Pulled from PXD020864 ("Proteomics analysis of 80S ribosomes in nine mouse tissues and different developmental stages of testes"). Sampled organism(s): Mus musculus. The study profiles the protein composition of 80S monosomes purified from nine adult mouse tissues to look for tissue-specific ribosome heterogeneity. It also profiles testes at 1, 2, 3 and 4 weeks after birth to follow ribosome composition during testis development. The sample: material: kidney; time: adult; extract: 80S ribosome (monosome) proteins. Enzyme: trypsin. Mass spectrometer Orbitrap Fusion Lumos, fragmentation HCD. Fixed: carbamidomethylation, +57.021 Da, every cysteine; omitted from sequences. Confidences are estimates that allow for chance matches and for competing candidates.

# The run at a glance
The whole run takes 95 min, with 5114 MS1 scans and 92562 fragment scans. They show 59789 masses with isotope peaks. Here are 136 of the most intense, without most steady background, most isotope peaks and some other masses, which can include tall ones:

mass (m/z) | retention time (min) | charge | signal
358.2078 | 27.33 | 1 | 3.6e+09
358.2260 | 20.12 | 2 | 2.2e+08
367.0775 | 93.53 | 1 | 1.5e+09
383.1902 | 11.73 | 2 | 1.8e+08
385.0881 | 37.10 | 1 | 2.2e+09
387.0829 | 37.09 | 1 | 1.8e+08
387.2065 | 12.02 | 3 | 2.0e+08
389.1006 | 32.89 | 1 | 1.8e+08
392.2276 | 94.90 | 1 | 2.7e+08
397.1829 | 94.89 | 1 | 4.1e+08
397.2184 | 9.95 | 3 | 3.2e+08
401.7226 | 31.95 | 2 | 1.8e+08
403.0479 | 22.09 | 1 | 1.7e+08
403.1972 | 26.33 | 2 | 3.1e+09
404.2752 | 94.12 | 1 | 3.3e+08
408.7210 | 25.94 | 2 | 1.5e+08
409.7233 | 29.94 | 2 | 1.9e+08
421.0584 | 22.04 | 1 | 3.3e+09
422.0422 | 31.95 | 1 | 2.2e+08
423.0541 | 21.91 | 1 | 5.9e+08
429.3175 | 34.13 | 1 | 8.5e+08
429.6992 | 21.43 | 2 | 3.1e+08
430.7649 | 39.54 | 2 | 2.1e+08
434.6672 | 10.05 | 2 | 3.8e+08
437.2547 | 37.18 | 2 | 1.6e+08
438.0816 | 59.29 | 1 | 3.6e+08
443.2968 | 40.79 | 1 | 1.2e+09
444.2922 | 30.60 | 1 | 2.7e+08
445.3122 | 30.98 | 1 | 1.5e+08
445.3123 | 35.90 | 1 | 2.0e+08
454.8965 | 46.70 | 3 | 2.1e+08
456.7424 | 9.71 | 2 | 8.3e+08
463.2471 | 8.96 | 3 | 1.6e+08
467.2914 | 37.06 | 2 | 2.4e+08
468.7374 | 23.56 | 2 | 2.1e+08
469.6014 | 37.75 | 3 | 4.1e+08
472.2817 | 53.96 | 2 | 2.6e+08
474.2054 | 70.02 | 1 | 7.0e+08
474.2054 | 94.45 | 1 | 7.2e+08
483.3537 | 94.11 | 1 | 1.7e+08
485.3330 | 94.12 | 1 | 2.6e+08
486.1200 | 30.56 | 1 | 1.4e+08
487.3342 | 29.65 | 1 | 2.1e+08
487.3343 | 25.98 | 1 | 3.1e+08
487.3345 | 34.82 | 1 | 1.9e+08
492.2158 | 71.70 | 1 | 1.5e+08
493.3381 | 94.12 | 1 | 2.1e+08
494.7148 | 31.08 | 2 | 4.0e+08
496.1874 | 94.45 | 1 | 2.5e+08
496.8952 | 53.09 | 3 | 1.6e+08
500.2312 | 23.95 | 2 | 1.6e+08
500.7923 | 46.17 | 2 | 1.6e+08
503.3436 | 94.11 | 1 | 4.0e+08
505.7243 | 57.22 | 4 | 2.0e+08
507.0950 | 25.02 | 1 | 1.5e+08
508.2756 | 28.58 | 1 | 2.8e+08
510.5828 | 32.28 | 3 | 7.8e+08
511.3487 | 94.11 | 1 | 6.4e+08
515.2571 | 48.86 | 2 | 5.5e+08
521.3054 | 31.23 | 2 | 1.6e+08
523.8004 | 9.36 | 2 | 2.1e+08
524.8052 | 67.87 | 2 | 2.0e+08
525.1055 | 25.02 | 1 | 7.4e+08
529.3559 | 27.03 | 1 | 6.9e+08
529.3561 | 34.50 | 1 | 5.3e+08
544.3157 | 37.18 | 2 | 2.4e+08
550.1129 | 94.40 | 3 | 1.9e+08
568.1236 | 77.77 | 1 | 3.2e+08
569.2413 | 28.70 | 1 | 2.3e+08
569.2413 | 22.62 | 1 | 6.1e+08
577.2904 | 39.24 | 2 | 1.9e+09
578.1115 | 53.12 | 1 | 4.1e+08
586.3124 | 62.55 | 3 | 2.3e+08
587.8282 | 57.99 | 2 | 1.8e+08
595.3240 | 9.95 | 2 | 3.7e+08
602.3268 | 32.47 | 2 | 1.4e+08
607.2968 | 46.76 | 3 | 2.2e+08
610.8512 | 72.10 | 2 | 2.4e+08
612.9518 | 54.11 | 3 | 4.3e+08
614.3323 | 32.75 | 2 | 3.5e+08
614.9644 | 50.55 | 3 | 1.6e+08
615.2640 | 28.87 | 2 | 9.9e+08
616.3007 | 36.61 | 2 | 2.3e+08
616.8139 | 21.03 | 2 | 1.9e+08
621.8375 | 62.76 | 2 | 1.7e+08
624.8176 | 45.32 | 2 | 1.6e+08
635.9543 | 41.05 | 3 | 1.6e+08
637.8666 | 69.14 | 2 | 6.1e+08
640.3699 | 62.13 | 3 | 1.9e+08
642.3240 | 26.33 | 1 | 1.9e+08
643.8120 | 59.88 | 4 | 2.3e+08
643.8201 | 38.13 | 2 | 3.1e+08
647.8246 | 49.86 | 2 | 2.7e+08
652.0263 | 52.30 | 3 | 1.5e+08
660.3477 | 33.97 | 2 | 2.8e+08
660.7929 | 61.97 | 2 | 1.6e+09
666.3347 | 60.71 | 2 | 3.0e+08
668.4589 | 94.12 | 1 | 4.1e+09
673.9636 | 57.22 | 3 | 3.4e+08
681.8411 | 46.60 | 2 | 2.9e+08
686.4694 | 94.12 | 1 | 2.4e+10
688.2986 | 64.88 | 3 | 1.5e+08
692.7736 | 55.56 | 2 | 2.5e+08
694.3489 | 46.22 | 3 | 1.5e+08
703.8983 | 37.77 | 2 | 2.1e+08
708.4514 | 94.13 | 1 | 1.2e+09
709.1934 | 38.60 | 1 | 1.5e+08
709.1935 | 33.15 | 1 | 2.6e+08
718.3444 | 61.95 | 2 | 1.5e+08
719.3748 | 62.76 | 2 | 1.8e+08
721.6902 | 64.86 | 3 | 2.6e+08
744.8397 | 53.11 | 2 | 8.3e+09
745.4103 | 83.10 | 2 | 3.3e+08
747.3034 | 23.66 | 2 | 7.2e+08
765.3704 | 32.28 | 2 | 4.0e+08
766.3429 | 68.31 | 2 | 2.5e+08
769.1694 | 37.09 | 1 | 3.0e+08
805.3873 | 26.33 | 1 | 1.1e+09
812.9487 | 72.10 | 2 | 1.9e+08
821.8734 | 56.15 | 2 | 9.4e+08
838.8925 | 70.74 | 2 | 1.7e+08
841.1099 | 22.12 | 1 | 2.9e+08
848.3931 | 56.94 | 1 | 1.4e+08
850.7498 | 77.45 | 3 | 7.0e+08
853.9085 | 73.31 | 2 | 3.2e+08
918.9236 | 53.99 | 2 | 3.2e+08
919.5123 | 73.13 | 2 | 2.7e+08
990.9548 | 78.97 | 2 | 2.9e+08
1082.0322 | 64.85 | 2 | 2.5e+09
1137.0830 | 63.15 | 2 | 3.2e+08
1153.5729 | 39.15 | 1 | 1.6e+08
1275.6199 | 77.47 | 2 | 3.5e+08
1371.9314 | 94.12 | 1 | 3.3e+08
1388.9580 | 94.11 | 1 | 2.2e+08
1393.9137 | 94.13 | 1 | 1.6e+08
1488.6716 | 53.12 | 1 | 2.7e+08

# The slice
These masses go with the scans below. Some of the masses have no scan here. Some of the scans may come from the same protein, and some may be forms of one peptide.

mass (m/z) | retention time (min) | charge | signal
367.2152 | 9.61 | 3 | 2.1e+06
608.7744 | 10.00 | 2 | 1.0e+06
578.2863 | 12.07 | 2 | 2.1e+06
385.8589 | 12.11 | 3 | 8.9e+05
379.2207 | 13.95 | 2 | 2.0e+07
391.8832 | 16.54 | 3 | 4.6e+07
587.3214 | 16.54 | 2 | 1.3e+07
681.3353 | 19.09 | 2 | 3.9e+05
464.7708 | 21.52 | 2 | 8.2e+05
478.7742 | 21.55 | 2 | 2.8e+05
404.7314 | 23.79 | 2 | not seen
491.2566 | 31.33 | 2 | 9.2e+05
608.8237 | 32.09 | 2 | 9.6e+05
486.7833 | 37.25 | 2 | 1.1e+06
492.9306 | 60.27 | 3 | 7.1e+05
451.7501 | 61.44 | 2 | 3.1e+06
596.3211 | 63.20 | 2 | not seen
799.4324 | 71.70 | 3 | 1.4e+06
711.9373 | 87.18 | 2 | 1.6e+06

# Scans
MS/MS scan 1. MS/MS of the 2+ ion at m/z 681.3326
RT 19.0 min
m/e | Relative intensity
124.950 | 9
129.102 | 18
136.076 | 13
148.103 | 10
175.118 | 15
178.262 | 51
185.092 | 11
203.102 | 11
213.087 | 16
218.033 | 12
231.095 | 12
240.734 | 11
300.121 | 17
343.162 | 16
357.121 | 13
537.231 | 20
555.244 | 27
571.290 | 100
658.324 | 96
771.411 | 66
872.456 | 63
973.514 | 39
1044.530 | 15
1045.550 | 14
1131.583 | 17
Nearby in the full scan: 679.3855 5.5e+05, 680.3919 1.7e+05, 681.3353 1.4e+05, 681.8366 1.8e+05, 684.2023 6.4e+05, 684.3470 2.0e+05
Putative IDs:
- ETSATTLSPGAGNR, very high, 99%
Source protein: Testis-expressed protein 264 homolog (Tex264, E9Q137)
Fragment annotation: y1+ = 175.118, y6+ = 571.290, y7+ = 658.324, y8+ = 771.411, y9+ = 872.456, y10+ = 973.514, y11+ = 1044.530, y12+ = 1131.583, b2+ = 231.095, b2-H2O+ = 213.087, b3-H2O+ = 300.121, a2+ = 203.102, internal SP = 185.092

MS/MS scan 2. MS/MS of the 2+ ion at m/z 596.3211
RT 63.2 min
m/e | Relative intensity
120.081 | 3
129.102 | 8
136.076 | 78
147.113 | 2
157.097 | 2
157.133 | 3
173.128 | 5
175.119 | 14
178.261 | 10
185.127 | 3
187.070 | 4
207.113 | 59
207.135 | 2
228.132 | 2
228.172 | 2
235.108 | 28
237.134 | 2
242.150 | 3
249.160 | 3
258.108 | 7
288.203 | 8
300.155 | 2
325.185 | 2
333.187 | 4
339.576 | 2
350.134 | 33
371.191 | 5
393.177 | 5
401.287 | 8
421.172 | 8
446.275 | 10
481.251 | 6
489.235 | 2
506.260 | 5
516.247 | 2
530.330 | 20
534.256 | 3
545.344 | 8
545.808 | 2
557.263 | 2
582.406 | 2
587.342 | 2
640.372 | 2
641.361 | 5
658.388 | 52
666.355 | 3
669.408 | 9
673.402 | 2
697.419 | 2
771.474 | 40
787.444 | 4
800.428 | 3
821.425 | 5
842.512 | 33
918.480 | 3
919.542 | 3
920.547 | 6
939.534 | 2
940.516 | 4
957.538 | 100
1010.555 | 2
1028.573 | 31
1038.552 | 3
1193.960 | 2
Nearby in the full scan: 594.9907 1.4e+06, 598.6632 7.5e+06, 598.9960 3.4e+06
Putative IDs:
- YADALQEIIR, very high, 99%
Source protein: Sulfide:quinone oxidoreductase, mitochondrial (Sqor, Q9R112)
Fragment annotation: y1+ = 175.119, y2+ = 288.203, y3+ = 401.287, y4+ = 530.330, y5+ = 658.388, y6+ = 771.474, y7+ = 842.512, y8+ = 957.538, y9+ = 1028.573, b2+ = 235.108, b3+ = 350.134, b4+ = 421.172, b5+ = 534.256, y5-H2O+ = 640.372, y5-NH3+ = 641.361, y8-H2O+ = 939.534, y8-NH3+ = 940.516, y9-H2O+ = 1010.555, b5-H2O+ = 516.247, a2+ = 207.113, a4+ = 393.177, a5+ = 506.260, internal AL-CO = 157.133, internal AL = 185.127, internal AD = 187.070, internal LQ = 242.150, internal QE = 258.108, internal DAL = 300.155, internal LQE = 371.191, imm(Y) = 136.076

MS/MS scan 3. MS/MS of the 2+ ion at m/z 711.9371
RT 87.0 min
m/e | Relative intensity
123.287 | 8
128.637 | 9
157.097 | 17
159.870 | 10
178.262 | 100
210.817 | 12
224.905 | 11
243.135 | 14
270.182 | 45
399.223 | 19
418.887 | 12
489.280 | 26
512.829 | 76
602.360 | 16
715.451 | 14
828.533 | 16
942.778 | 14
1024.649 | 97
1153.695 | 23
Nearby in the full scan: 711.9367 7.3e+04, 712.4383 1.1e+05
Putative IDs:
- (+43.01)-LLEPVLLLGKER, high, 85%
Source protein: Small ribosomal subunit protein uS9 (Rps16, P14131)
Fragment annotation: y4+ = 489.280, y5+ = 602.360, y6+ = 715.451, y7+ = 828.533, y9+ = 1024.649, y9++ = 512.829, y10+ = 1153.695, b1+ = 157.097, b2+ = 270.182, b3+ = 399.223, internal LE = 243.135

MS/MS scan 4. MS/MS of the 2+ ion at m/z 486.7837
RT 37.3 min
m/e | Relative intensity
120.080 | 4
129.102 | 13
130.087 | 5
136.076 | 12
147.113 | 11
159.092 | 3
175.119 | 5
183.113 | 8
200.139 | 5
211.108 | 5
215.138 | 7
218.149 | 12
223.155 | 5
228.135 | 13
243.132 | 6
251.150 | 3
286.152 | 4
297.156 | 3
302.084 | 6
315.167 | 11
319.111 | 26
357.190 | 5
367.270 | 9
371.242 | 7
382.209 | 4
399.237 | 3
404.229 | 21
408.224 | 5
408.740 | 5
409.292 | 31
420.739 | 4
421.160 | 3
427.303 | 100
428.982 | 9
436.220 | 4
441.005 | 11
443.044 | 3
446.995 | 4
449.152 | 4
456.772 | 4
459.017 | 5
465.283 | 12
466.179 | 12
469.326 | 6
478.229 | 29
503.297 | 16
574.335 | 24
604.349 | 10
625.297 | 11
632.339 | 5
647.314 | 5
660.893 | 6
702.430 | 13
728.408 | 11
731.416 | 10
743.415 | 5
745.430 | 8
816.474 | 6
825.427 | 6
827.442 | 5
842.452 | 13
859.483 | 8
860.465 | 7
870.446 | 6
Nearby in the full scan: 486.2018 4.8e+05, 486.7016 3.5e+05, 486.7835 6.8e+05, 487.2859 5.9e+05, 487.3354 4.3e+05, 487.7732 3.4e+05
Putative IDs:
- LNK(+43.01)AVWAK, high, 90%
Source protein: Large ribosomal subunit protein eL31 (Rpl31, P62900)
Fragment annotation: y1+ = 147.113, y2+ = 218.149, y3+ = 404.229, y4+ = 503.297, y5+ = 574.335, y6+ = 745.430, y7+ = 859.483, b2+ = 228.135, b3+ = 399.237, y1-H2O+ = 129.102, y1-NH3+ = 130.087, y6-NH3+ = 728.408, y7-NH3+ = 842.452, b2-NH3+ = 211.108, b3-NH3+ = 382.209, a2+ = 200.139, a3+ = 371.242, internal NK(+43.01)A = 357.190, imm(W) = 159.092

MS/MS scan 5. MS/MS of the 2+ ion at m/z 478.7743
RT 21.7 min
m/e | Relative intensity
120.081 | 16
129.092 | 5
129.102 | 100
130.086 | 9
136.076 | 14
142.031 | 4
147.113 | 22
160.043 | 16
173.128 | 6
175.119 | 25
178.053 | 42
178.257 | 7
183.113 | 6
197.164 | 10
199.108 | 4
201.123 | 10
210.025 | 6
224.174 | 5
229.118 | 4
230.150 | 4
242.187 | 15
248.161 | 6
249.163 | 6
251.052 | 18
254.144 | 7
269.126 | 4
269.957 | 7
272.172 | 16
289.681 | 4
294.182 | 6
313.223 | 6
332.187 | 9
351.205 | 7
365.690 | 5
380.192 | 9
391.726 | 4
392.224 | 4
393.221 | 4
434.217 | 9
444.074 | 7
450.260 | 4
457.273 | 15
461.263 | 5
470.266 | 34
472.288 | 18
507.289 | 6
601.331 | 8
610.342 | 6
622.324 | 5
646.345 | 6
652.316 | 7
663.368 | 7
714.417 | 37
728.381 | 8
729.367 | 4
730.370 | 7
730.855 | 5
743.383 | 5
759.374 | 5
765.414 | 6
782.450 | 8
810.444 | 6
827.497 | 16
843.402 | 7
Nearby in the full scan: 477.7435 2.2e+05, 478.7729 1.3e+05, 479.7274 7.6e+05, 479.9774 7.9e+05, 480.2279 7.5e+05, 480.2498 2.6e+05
Putative IDs:
- (+43.01)-RIHGVGFK, moderate, 80%
Source protein: Large ribosomal subunit protein eL31 (Rpl31, P62900), if the peptide is right
Fragment annotation: y1+ = 147.113, y2+ = 294.182, y3+ = 351.205, y5+ = 507.289, b3+ = 450.260, b4++ = 254.144, b6+ = 663.368, b6++ = 332.187, b7+ = 810.444, y1-H2O+ = 129.102, y1-NH3+ = 130.086, b6-NH3+ = 646.345, a7+ = 782.450, prec-NH3++ = 470.266, imm(F) = 120.081

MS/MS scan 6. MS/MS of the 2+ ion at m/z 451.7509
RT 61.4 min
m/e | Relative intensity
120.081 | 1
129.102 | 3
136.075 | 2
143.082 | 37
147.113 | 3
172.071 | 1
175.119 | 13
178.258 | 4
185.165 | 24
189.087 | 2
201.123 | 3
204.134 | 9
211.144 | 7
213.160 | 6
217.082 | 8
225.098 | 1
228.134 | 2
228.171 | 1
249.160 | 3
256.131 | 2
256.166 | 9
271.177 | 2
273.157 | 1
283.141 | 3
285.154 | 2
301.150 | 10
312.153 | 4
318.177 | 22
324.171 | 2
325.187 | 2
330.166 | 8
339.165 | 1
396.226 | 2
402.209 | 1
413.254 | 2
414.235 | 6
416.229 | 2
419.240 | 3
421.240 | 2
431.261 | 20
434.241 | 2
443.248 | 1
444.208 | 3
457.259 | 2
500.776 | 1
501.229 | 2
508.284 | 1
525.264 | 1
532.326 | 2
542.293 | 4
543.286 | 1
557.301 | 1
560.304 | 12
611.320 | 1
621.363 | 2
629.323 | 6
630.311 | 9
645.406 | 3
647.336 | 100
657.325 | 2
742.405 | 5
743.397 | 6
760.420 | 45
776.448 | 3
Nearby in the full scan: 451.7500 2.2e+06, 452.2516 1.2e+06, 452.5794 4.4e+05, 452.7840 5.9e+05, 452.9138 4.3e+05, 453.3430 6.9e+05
Putative IDs:
- (+43.01)-VISELNGK, moderate, 80%
Source protein: Large ribosomal subunit protein P2 (Rplp2, P99027), if the peptide is right
Fragment annotation: y1+ = 147.113, y2+ = 204.134, y3+ = 318.177, y4+ = 431.261, y5+ = 560.304, y6+ = 647.336, y6++ = 324.171, y7+ = 760.420, b1+ = 143.082, b2+ = 256.166, y1-H2O+ = 129.102, y3-NH3+ = 301.150, y4-H2O+ = 413.254, y4-NH3+ = 414.235, y5-H2O+ = 542.293, y6-H2O+ = 629.323, y6-NH3+ = 630.311, y7-H2O+ = 742.405, y7-NH3+ = 743.397, b3-H2O+ = 325.187, a2+ = 228.171, internal NG = 172.071, internal SE-CO = 189.087, internal IS = 201.123, internal SE = 217.082, internal LN = 228.134, internal LNG = 285.154, internal ISE-H2O = 312.153, internal ISE = 330.166, internal ISEL = 443.248, internal SELN = 444.208

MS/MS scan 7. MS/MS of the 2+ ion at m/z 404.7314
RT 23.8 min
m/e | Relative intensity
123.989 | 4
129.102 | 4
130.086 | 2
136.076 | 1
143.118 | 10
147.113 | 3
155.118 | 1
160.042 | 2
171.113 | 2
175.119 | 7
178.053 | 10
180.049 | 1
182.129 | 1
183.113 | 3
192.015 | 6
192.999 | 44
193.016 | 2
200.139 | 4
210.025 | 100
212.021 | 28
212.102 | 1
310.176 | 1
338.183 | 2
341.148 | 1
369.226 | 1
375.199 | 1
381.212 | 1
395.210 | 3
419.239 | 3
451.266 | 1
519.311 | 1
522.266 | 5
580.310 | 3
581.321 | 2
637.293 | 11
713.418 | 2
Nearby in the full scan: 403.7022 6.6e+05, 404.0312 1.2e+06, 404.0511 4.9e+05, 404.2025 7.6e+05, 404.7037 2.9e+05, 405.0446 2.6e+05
Putative IDs:
- NITVAYK, high, 90%
Source protein: Testis-expressed protein 264 homolog (Tex264, E9Q137)
Fragment annotation: y1+ = 147.113, y2+ = 310.176, y3+ = 381.212, y5+ = 581.321, y1-H2O+ = 129.102, y1-NH3+ = 130.086, a2+ = 200.139, imm(Y) = 136.076

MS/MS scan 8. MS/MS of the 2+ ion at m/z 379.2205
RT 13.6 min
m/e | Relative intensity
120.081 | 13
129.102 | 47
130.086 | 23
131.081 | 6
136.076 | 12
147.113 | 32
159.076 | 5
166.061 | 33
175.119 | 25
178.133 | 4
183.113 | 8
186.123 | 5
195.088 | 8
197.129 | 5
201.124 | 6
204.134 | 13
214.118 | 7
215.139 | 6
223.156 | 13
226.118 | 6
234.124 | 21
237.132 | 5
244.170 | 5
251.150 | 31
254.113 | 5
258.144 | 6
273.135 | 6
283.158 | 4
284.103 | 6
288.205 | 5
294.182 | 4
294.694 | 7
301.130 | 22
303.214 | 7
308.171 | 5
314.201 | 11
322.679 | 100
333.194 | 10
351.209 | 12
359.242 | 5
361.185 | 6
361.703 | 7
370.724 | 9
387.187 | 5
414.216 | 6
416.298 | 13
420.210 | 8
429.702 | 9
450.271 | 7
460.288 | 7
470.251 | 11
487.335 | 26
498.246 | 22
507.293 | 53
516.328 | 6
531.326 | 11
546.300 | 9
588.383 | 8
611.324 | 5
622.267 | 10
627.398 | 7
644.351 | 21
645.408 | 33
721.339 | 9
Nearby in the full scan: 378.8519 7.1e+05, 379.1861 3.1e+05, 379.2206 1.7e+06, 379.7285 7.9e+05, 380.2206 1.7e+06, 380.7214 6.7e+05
Putative IDs:
- IHGVGFK, very high, 99%
Source protein: Large ribosomal subunit protein eL31 (Rpl31, P62900)
Fragment annotation: y1+ = 147.113, y2+ = 294.182, y4+ = 450.271, y5+ = 507.293, y6+ = 644.351, y6++ = 322.679, b2+ = 251.150, b3+ = 308.171, b6+ = 611.324, y1-H2O+ = 129.102, y1-NH3+ = 130.086, y3-H2O+ = 333.194, a2+ = 223.156, internal GVG = 214.118, internal GVGF = 361.185, imm(F) = 120.081

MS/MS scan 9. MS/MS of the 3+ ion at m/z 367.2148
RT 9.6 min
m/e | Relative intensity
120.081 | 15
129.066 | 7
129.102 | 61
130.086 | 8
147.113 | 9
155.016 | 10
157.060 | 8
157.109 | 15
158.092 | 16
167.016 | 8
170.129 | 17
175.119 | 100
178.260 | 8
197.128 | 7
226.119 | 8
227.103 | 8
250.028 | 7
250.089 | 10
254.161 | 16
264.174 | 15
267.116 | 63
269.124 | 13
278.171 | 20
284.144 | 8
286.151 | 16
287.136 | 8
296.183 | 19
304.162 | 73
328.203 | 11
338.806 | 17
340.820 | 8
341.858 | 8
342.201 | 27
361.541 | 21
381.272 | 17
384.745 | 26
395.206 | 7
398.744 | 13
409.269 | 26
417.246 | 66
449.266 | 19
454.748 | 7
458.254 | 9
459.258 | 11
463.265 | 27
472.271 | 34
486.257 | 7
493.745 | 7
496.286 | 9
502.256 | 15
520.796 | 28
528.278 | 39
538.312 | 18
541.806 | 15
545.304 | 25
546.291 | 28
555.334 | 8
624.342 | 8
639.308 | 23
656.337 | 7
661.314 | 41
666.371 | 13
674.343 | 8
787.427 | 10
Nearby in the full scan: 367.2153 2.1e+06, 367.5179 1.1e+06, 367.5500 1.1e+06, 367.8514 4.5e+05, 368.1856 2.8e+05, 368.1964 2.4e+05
Putative IDs:
- RRLEQLER, very high, 99%
Source protein: Coiled-coil domain-containing protein 124 (Ccdc124, Q9D8X2)
Fragment annotation: y1+ = 175.119, y2+ = 304.162, y3+ = 417.246, y4+ = 545.304, y5+ = 674.343, y6+ = 787.427, y7++ = 472.271, b2++ = 157.109, b4+ = 555.334, b4++ = 278.171, b5++ = 342.201, b6++ = 398.744, b7++ = 463.265, y1-NH3+ = 158.092, y2-H2O+ = 286.151, y2-NH3+ = 287.136, y4-NH3+ = 528.278, y5-H2O+ = 656.337, b2-NH3+ = 296.183, b3-NH3+ = 409.269, b4-NH3+ = 538.312, b5-NH3+ = 666.371, b7-NH3++ = 454.748, prec-NH3+++ = 361.541

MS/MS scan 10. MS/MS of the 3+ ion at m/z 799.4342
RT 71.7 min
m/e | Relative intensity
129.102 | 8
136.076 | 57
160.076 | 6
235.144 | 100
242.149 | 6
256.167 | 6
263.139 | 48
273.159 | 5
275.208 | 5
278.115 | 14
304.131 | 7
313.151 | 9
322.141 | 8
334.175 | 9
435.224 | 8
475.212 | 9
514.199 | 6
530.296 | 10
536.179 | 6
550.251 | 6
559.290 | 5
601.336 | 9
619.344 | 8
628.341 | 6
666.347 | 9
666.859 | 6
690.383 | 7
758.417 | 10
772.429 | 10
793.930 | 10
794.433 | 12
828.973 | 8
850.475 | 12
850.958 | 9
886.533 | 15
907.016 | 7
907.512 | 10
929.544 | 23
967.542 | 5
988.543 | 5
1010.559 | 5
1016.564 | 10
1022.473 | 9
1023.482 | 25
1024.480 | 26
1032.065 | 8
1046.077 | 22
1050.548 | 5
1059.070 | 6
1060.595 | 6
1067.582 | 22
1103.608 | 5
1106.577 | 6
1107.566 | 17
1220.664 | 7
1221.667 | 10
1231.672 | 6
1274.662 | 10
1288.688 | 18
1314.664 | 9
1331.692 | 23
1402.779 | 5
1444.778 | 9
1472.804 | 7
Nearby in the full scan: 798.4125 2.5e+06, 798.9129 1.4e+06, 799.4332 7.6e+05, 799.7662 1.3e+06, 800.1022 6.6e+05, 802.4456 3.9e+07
Putative IDs:
- YVASYLLAALGGNSSPSAK(+43.01)DIKK, moderate, 75%
- YVASYLLAALGGNSSPSAKDIK(+43.01)K, very low, 10%
Source protein: Large ribosomal subunit protein P2 (Rplp2, P99027)
Fragment annotation for the first candidate: y2+ = 275.208, y8+ = 929.544, y9+ = 1016.564, y10+ = 1103.608, y12+ = 1274.662, y13+ = 1331.692, y13++ = 666.347, y14+ = 1444.778, y15++ = 758.417, y16++ = 793.930, y17++ = 850.475, y18++ = 907.016, y19++ = 988.543, y20++ = 1032.065, y21++ = 1067.582, b2+ = 263.139, b3+ = 334.175, y1-H2O+ = 129.102, y13-NH3+ = 1314.664, y21-NH3++ = 1059.070, a2+ = 235.144, internal ALG = 242.149, internal LAA = 256.167, internal ASY-H2O = 304.131, internal ASY = 322.141, internal ASYL = 435.224, imm(Y) = 136.076, y16++ M+1 = 794.433, y18++ M+1 = 907.512

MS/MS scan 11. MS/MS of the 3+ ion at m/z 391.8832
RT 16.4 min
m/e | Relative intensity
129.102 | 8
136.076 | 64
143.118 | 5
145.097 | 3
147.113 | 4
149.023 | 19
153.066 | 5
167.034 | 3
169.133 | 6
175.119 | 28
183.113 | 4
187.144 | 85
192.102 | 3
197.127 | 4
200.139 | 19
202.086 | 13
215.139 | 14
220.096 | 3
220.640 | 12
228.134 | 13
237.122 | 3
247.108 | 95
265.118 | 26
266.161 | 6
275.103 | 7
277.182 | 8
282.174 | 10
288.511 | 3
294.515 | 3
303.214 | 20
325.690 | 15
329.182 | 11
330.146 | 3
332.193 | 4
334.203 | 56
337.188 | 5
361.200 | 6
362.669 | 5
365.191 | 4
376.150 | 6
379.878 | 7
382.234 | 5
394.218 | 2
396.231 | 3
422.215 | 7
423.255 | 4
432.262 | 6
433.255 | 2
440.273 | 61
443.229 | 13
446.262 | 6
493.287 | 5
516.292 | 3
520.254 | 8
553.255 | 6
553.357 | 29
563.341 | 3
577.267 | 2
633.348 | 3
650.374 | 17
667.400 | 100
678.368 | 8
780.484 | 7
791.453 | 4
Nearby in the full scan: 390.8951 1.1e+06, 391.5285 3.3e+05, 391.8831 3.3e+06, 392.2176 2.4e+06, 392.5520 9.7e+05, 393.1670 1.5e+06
Putative IDs:
- EYTINIHKR, very high, 99%
Source protein: Large ribosomal subunit protein eL31 (Rpl31, P62900)
Fragment annotation: y1+ = 175.119, y2+ = 303.214, y3+ = 440.273, y3++ = 220.640, y4+ = 553.357, y4++ = 277.182, y5+ = 667.400, y5++ = 334.203, y6+ = 780.484, y7+++ = 294.515, y5-NH3+ = 650.374, y5-NH3++ = 325.690, y6-NH3++ = 382.234, y7-H2O++ = 432.262, b2-H2O+ = 275.103, b3-H2O+ = 376.150, a2+ = 265.118, internal TI-CO = 187.144, internal TI-H2O = 197.127, internal IN-CO = 200.139, internal TI = 215.139, internal IN = 228.134, internal HK = 266.161, internal TIN = 329.182, internal NIH = 365.191, internal NIHK = 493.287, imm(Y) = 136.076

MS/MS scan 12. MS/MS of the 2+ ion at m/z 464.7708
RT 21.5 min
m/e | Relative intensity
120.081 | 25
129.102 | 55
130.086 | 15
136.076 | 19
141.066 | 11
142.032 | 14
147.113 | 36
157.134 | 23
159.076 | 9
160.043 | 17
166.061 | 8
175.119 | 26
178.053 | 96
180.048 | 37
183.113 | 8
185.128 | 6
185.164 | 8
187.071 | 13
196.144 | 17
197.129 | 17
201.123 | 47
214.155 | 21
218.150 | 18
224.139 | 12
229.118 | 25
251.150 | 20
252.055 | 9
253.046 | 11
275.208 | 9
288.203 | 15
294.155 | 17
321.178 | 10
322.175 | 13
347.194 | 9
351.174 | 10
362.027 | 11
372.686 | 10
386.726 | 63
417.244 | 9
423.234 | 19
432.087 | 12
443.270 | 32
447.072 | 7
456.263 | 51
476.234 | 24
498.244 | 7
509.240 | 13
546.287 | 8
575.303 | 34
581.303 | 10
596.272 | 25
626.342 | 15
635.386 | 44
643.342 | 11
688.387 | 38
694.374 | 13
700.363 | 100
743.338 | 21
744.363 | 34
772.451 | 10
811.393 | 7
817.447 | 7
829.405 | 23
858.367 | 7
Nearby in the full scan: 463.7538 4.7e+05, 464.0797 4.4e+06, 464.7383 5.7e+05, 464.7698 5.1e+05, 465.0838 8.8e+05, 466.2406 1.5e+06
Putative IDs:
- (+43.01)-IHGVGFKK, high, 85%
Source protein: Large ribosomal subunit protein eL31 (Rpl31, P62900)
Fragment annotation: y1+ = 147.113, y2+ = 275.208, y6+ = 635.386, y7+ = 772.451, y7++ = 386.726, b2+ = 294.155, b3+ = 351.174, y1-NH3+ = 130.086, a1+ = 129.102, prec-NH3++ = 456.263, imm(F) = 120.081

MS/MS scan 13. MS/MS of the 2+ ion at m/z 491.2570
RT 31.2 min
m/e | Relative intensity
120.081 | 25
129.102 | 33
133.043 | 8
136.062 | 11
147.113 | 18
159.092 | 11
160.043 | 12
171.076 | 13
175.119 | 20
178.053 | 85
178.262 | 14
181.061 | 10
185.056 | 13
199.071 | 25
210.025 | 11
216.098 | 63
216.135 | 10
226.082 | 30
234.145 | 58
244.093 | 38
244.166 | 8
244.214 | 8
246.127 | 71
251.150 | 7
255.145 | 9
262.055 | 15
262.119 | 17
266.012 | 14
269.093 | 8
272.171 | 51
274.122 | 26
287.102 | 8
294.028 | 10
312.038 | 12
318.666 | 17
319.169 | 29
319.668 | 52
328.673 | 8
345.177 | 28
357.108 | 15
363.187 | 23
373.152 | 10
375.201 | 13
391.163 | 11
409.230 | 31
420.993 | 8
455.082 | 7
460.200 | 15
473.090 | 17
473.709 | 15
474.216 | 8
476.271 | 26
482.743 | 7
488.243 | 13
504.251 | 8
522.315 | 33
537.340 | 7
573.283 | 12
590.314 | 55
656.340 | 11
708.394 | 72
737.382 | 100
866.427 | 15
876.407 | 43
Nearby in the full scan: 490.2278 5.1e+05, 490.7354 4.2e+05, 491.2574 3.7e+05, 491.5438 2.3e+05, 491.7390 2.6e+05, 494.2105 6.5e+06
Putative IDs:
- CLWIHPR, very high, 99%
Source protein: Oxysterol-binding protein-related protein 8 (Osbpl8, B9EJ86)
Fragment annotation: y1+ = 175.119, y2+ = 272.171, y3+ = 409.230, y4+ = 522.315, y5+ = 708.394, b2+ = 274.122, b3+ = 460.200, b4+ = 573.283, y2-NH3+ = 255.145, a1+ = 133.043, a2+ = 246.127, prec-NH3++ = 482.743, imm(W) = 159.092
Likely co-fragmented peptide: NEFNLESK/2 at m/z 490.74, with y1+ = 147.113, y2+ = 234.145, b2+ = 244.093, y3+ = 363.187, b3+ = 391.163, y4+ = 476.271, y5+ = 590.314, y6+ = 737.382, y7+ = 866.427

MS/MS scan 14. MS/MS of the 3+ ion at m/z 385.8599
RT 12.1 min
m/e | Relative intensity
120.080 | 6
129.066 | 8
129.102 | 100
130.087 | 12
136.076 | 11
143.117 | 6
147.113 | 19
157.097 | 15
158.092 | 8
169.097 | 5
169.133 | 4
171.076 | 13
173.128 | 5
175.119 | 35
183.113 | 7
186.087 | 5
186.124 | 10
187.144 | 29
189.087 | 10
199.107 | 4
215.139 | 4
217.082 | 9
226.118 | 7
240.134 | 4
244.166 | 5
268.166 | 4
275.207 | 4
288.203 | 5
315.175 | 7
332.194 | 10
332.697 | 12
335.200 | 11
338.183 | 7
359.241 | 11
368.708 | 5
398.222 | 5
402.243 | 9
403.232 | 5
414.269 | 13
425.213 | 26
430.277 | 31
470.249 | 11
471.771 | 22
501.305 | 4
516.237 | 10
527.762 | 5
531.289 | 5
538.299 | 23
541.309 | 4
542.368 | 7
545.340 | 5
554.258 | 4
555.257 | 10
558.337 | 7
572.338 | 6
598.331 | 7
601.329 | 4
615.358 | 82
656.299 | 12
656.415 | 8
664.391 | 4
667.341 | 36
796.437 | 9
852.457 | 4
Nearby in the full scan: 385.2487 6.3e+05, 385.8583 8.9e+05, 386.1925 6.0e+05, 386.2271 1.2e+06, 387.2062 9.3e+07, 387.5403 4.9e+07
Putative IDs:
- TDSGKEISYR, very high, 99%
Source protein: Sulfide:quinone oxidoreductase, mitochondrial (Sqor, Q9R112)
Fragment annotation: y1+ = 175.119, y2+ = 338.183, y3+ = 425.213, y4+ = 538.299, y5+ = 667.341, y6++ = 398.222, y7+ = 852.457, y8++ = 470.249, y9++ = 527.762, b2+ = 217.082, y1-NH3+ = 158.092, a2+ = 189.087, imm(Y) = 136.076

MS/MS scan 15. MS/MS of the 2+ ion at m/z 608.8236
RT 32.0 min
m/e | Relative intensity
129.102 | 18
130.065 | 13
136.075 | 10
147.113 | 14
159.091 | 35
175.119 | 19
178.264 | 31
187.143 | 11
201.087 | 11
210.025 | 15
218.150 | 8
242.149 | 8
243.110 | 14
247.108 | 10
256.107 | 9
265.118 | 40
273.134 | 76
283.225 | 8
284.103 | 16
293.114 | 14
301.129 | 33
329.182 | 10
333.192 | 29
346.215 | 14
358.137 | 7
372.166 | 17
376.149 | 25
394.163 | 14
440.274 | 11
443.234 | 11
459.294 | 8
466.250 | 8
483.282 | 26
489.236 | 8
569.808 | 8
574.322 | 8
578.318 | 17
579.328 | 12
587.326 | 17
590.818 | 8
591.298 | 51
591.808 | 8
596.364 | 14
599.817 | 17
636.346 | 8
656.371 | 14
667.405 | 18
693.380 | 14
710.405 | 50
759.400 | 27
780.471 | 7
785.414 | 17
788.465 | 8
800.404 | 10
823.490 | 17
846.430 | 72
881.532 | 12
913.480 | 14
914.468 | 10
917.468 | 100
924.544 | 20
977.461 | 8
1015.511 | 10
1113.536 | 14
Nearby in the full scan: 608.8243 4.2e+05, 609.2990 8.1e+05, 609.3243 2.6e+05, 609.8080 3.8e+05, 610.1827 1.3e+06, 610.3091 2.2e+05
Against scan 11, the neutral mass is about 43.00 Da heavier. Recurring here: that scan's y1+. Moved by the same mass: that scan's y2+ to 346.215, y3+ to 483.282, y4+ to 596.364, y5+ to 710.405, y6+ to 823.490.
Putative IDs:
- EYTINIHK(+43.01)R, high, 90%
Source protein: Large ribosomal subunit protein eL31 (Rpl31, P62900)
Fragment annotation: y1+ = 175.119, y2+ = 346.215, y3+ = 483.282, y4+ = 596.364, y5+ = 710.405, y6+ = 823.490, y7+ = 924.544, b2+ = 293.114, b3+ = 394.163, y3-NH3+ = 466.250, y5-NH3+ = 693.380, b3-H2O+ = 376.149, b4-H2O+ = 489.236, a2+ = 265.118, prec-H2O++ = 599.817, internal TIN = 329.182, imm(Y) = 136.075

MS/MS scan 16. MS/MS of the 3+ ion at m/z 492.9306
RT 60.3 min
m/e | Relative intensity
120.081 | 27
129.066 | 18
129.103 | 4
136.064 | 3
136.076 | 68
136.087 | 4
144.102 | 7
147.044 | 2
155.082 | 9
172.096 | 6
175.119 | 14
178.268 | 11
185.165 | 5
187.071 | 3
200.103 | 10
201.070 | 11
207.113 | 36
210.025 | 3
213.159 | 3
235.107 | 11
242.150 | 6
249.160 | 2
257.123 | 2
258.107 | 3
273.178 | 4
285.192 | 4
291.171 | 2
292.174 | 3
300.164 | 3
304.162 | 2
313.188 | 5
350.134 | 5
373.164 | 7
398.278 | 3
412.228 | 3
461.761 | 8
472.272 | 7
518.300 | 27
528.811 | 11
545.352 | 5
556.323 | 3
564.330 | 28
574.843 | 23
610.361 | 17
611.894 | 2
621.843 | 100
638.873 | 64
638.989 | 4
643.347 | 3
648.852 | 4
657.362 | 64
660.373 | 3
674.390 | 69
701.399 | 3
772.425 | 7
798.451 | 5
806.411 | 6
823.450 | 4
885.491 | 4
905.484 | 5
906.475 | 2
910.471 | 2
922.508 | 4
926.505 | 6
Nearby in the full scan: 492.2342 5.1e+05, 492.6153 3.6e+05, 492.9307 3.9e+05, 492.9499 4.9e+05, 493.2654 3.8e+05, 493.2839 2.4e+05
Against scan 2, the neutral mass is about 285.14 Da heavier. Recurring here: scan 2's b2+, b3+ and y1+.
Putative IDs:
- YADALQEIIRER, very high, 98%
Source protein: Sulfide:quinone oxidoreductase, mitochondrial (Sqor, Q9R112)
Fragment annotation: y1+ = 175.119, y2+ = 304.162, y7++ = 472.272, y8++ = 528.811, y9++ = 564.330, y10++ = 621.843, y11++ = 657.362, b2+ = 235.107, b3+ = 350.134, y4-NH3+ = 556.323, y6-NH3+ = 798.451, y7-NH3+ = 926.505, y11-NH3++ = 648.852, a2+ = 207.113, internal AD = 187.071, internal LQ = 242.150, internal QE = 258.107, internal ALQ = 313.188, imm(Y) = 136.076

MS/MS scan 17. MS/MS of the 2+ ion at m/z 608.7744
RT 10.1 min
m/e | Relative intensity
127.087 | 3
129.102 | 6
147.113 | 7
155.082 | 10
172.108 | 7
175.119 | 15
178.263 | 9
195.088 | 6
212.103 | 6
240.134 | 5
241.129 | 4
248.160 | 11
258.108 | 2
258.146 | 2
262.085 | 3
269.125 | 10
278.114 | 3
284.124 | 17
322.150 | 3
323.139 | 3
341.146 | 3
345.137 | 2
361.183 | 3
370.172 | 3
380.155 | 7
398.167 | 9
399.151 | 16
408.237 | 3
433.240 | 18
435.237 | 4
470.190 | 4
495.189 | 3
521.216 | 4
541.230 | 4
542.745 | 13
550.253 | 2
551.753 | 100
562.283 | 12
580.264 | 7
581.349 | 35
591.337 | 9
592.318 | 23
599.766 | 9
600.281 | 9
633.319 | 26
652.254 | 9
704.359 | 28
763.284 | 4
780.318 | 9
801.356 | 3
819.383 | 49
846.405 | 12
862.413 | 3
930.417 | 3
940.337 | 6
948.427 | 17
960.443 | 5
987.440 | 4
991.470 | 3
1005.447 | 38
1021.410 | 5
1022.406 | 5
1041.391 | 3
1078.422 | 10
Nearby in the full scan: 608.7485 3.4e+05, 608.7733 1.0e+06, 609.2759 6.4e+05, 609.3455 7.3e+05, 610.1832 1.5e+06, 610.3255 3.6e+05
Putative IDs:
- GGPGEDAAEGQTK, very high, 99%
Source protein: Cell growth-regulating nucleolar protein (Lyar, Q08288)
Fragment annotation: y1+ = 147.113, y2+ = 248.160, y4+ = 433.240, y5+ = 562.283, y6+ = 633.319, y7+ = 704.359, y8+ = 819.383, y9+ = 948.427, y10+ = 1005.447, y11++ = 551.753, y12++ = 580.264, b3+ = 212.103, b4+ = 269.125, b5+ = 398.167, y1-H2O+ = 129.102, y9-H2O+ = 930.417, y10-H2O+ = 987.440, y11-H2O++ = 542.745, b5-H2O+ = 380.155, a4+ = 241.129, a5+ = 370.172, prec-H2O++ = 599.766, internal GP-CO = 127.087, internal GP = 155.082, internal DAA = 258.108, internal PGE = 284.124, internal GPGE = 341.146, internal PGED = 399.151, internal PGEDA = 470.190

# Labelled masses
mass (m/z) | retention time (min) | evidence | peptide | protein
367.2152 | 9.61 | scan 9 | RRLEQLER | Ccdc124
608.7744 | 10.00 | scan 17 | GGPGEDAAEGQTK | Lyar
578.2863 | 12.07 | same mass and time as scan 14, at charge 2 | TDSGKEISYR | Sqor
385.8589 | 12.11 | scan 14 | TDSGKEISYR | Sqor
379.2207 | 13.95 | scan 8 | IHGVGFK | Rpl31
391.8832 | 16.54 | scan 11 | EYTINIHKR | Rpl31
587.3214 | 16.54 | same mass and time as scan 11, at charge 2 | EYTINIHKR | Rpl31
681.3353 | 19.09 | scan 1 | ETSATTLSPGAGNR | Tex264
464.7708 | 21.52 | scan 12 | (+43.01)-IHGVGFKK | Rpl31
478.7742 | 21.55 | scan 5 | (+43.01)-RIHGVGFK (uncertain) | Rpl31, if the peptide is right
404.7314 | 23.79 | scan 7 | NITVAYK | Tex264
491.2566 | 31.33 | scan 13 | CLWIHPR | Osbpl8
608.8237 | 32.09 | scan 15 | EYTINIHK(+43.01)R | Rpl31
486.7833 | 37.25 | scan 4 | LNK(+43.01)AVWAK | Rpl31
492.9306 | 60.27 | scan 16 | YADALQEIIRER | Sqor
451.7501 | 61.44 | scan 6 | (+43.01)-VISELNGK (uncertain) | Rplp2, if the peptide is right
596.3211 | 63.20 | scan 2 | YADALQEIIR | Sqor
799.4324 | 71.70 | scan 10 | YVASYLLAALGGNSSPSAK(+43.01)DIKK (site uncertain) | Rplp2
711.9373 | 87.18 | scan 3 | (+43.01)-LLEPVLLLGKER | Rps16

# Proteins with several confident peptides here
- Scans 1 and 7: 2 peptides of Testis-expressed protein 264 homolog (Tex264, E9Q137). These scans cover residues 45-51 and 236-249 of its 309 residues.
- Scans 2, 14 and 16: 3 peptides of Sulfide:quinone oxidoreductase, mitochondrial (Sqor, Q9R112). These scans cover residues 130-139 and 242-253 of its 450 residues.
- Scans 4, 8, 11, 12 and 15: 4 peptides of Large ribosomal subunit protein eL31 (Rpl31, P62900). These scans cover residues 24-40 and 68-75 of its 125 residues. Scan 5 may belong here too.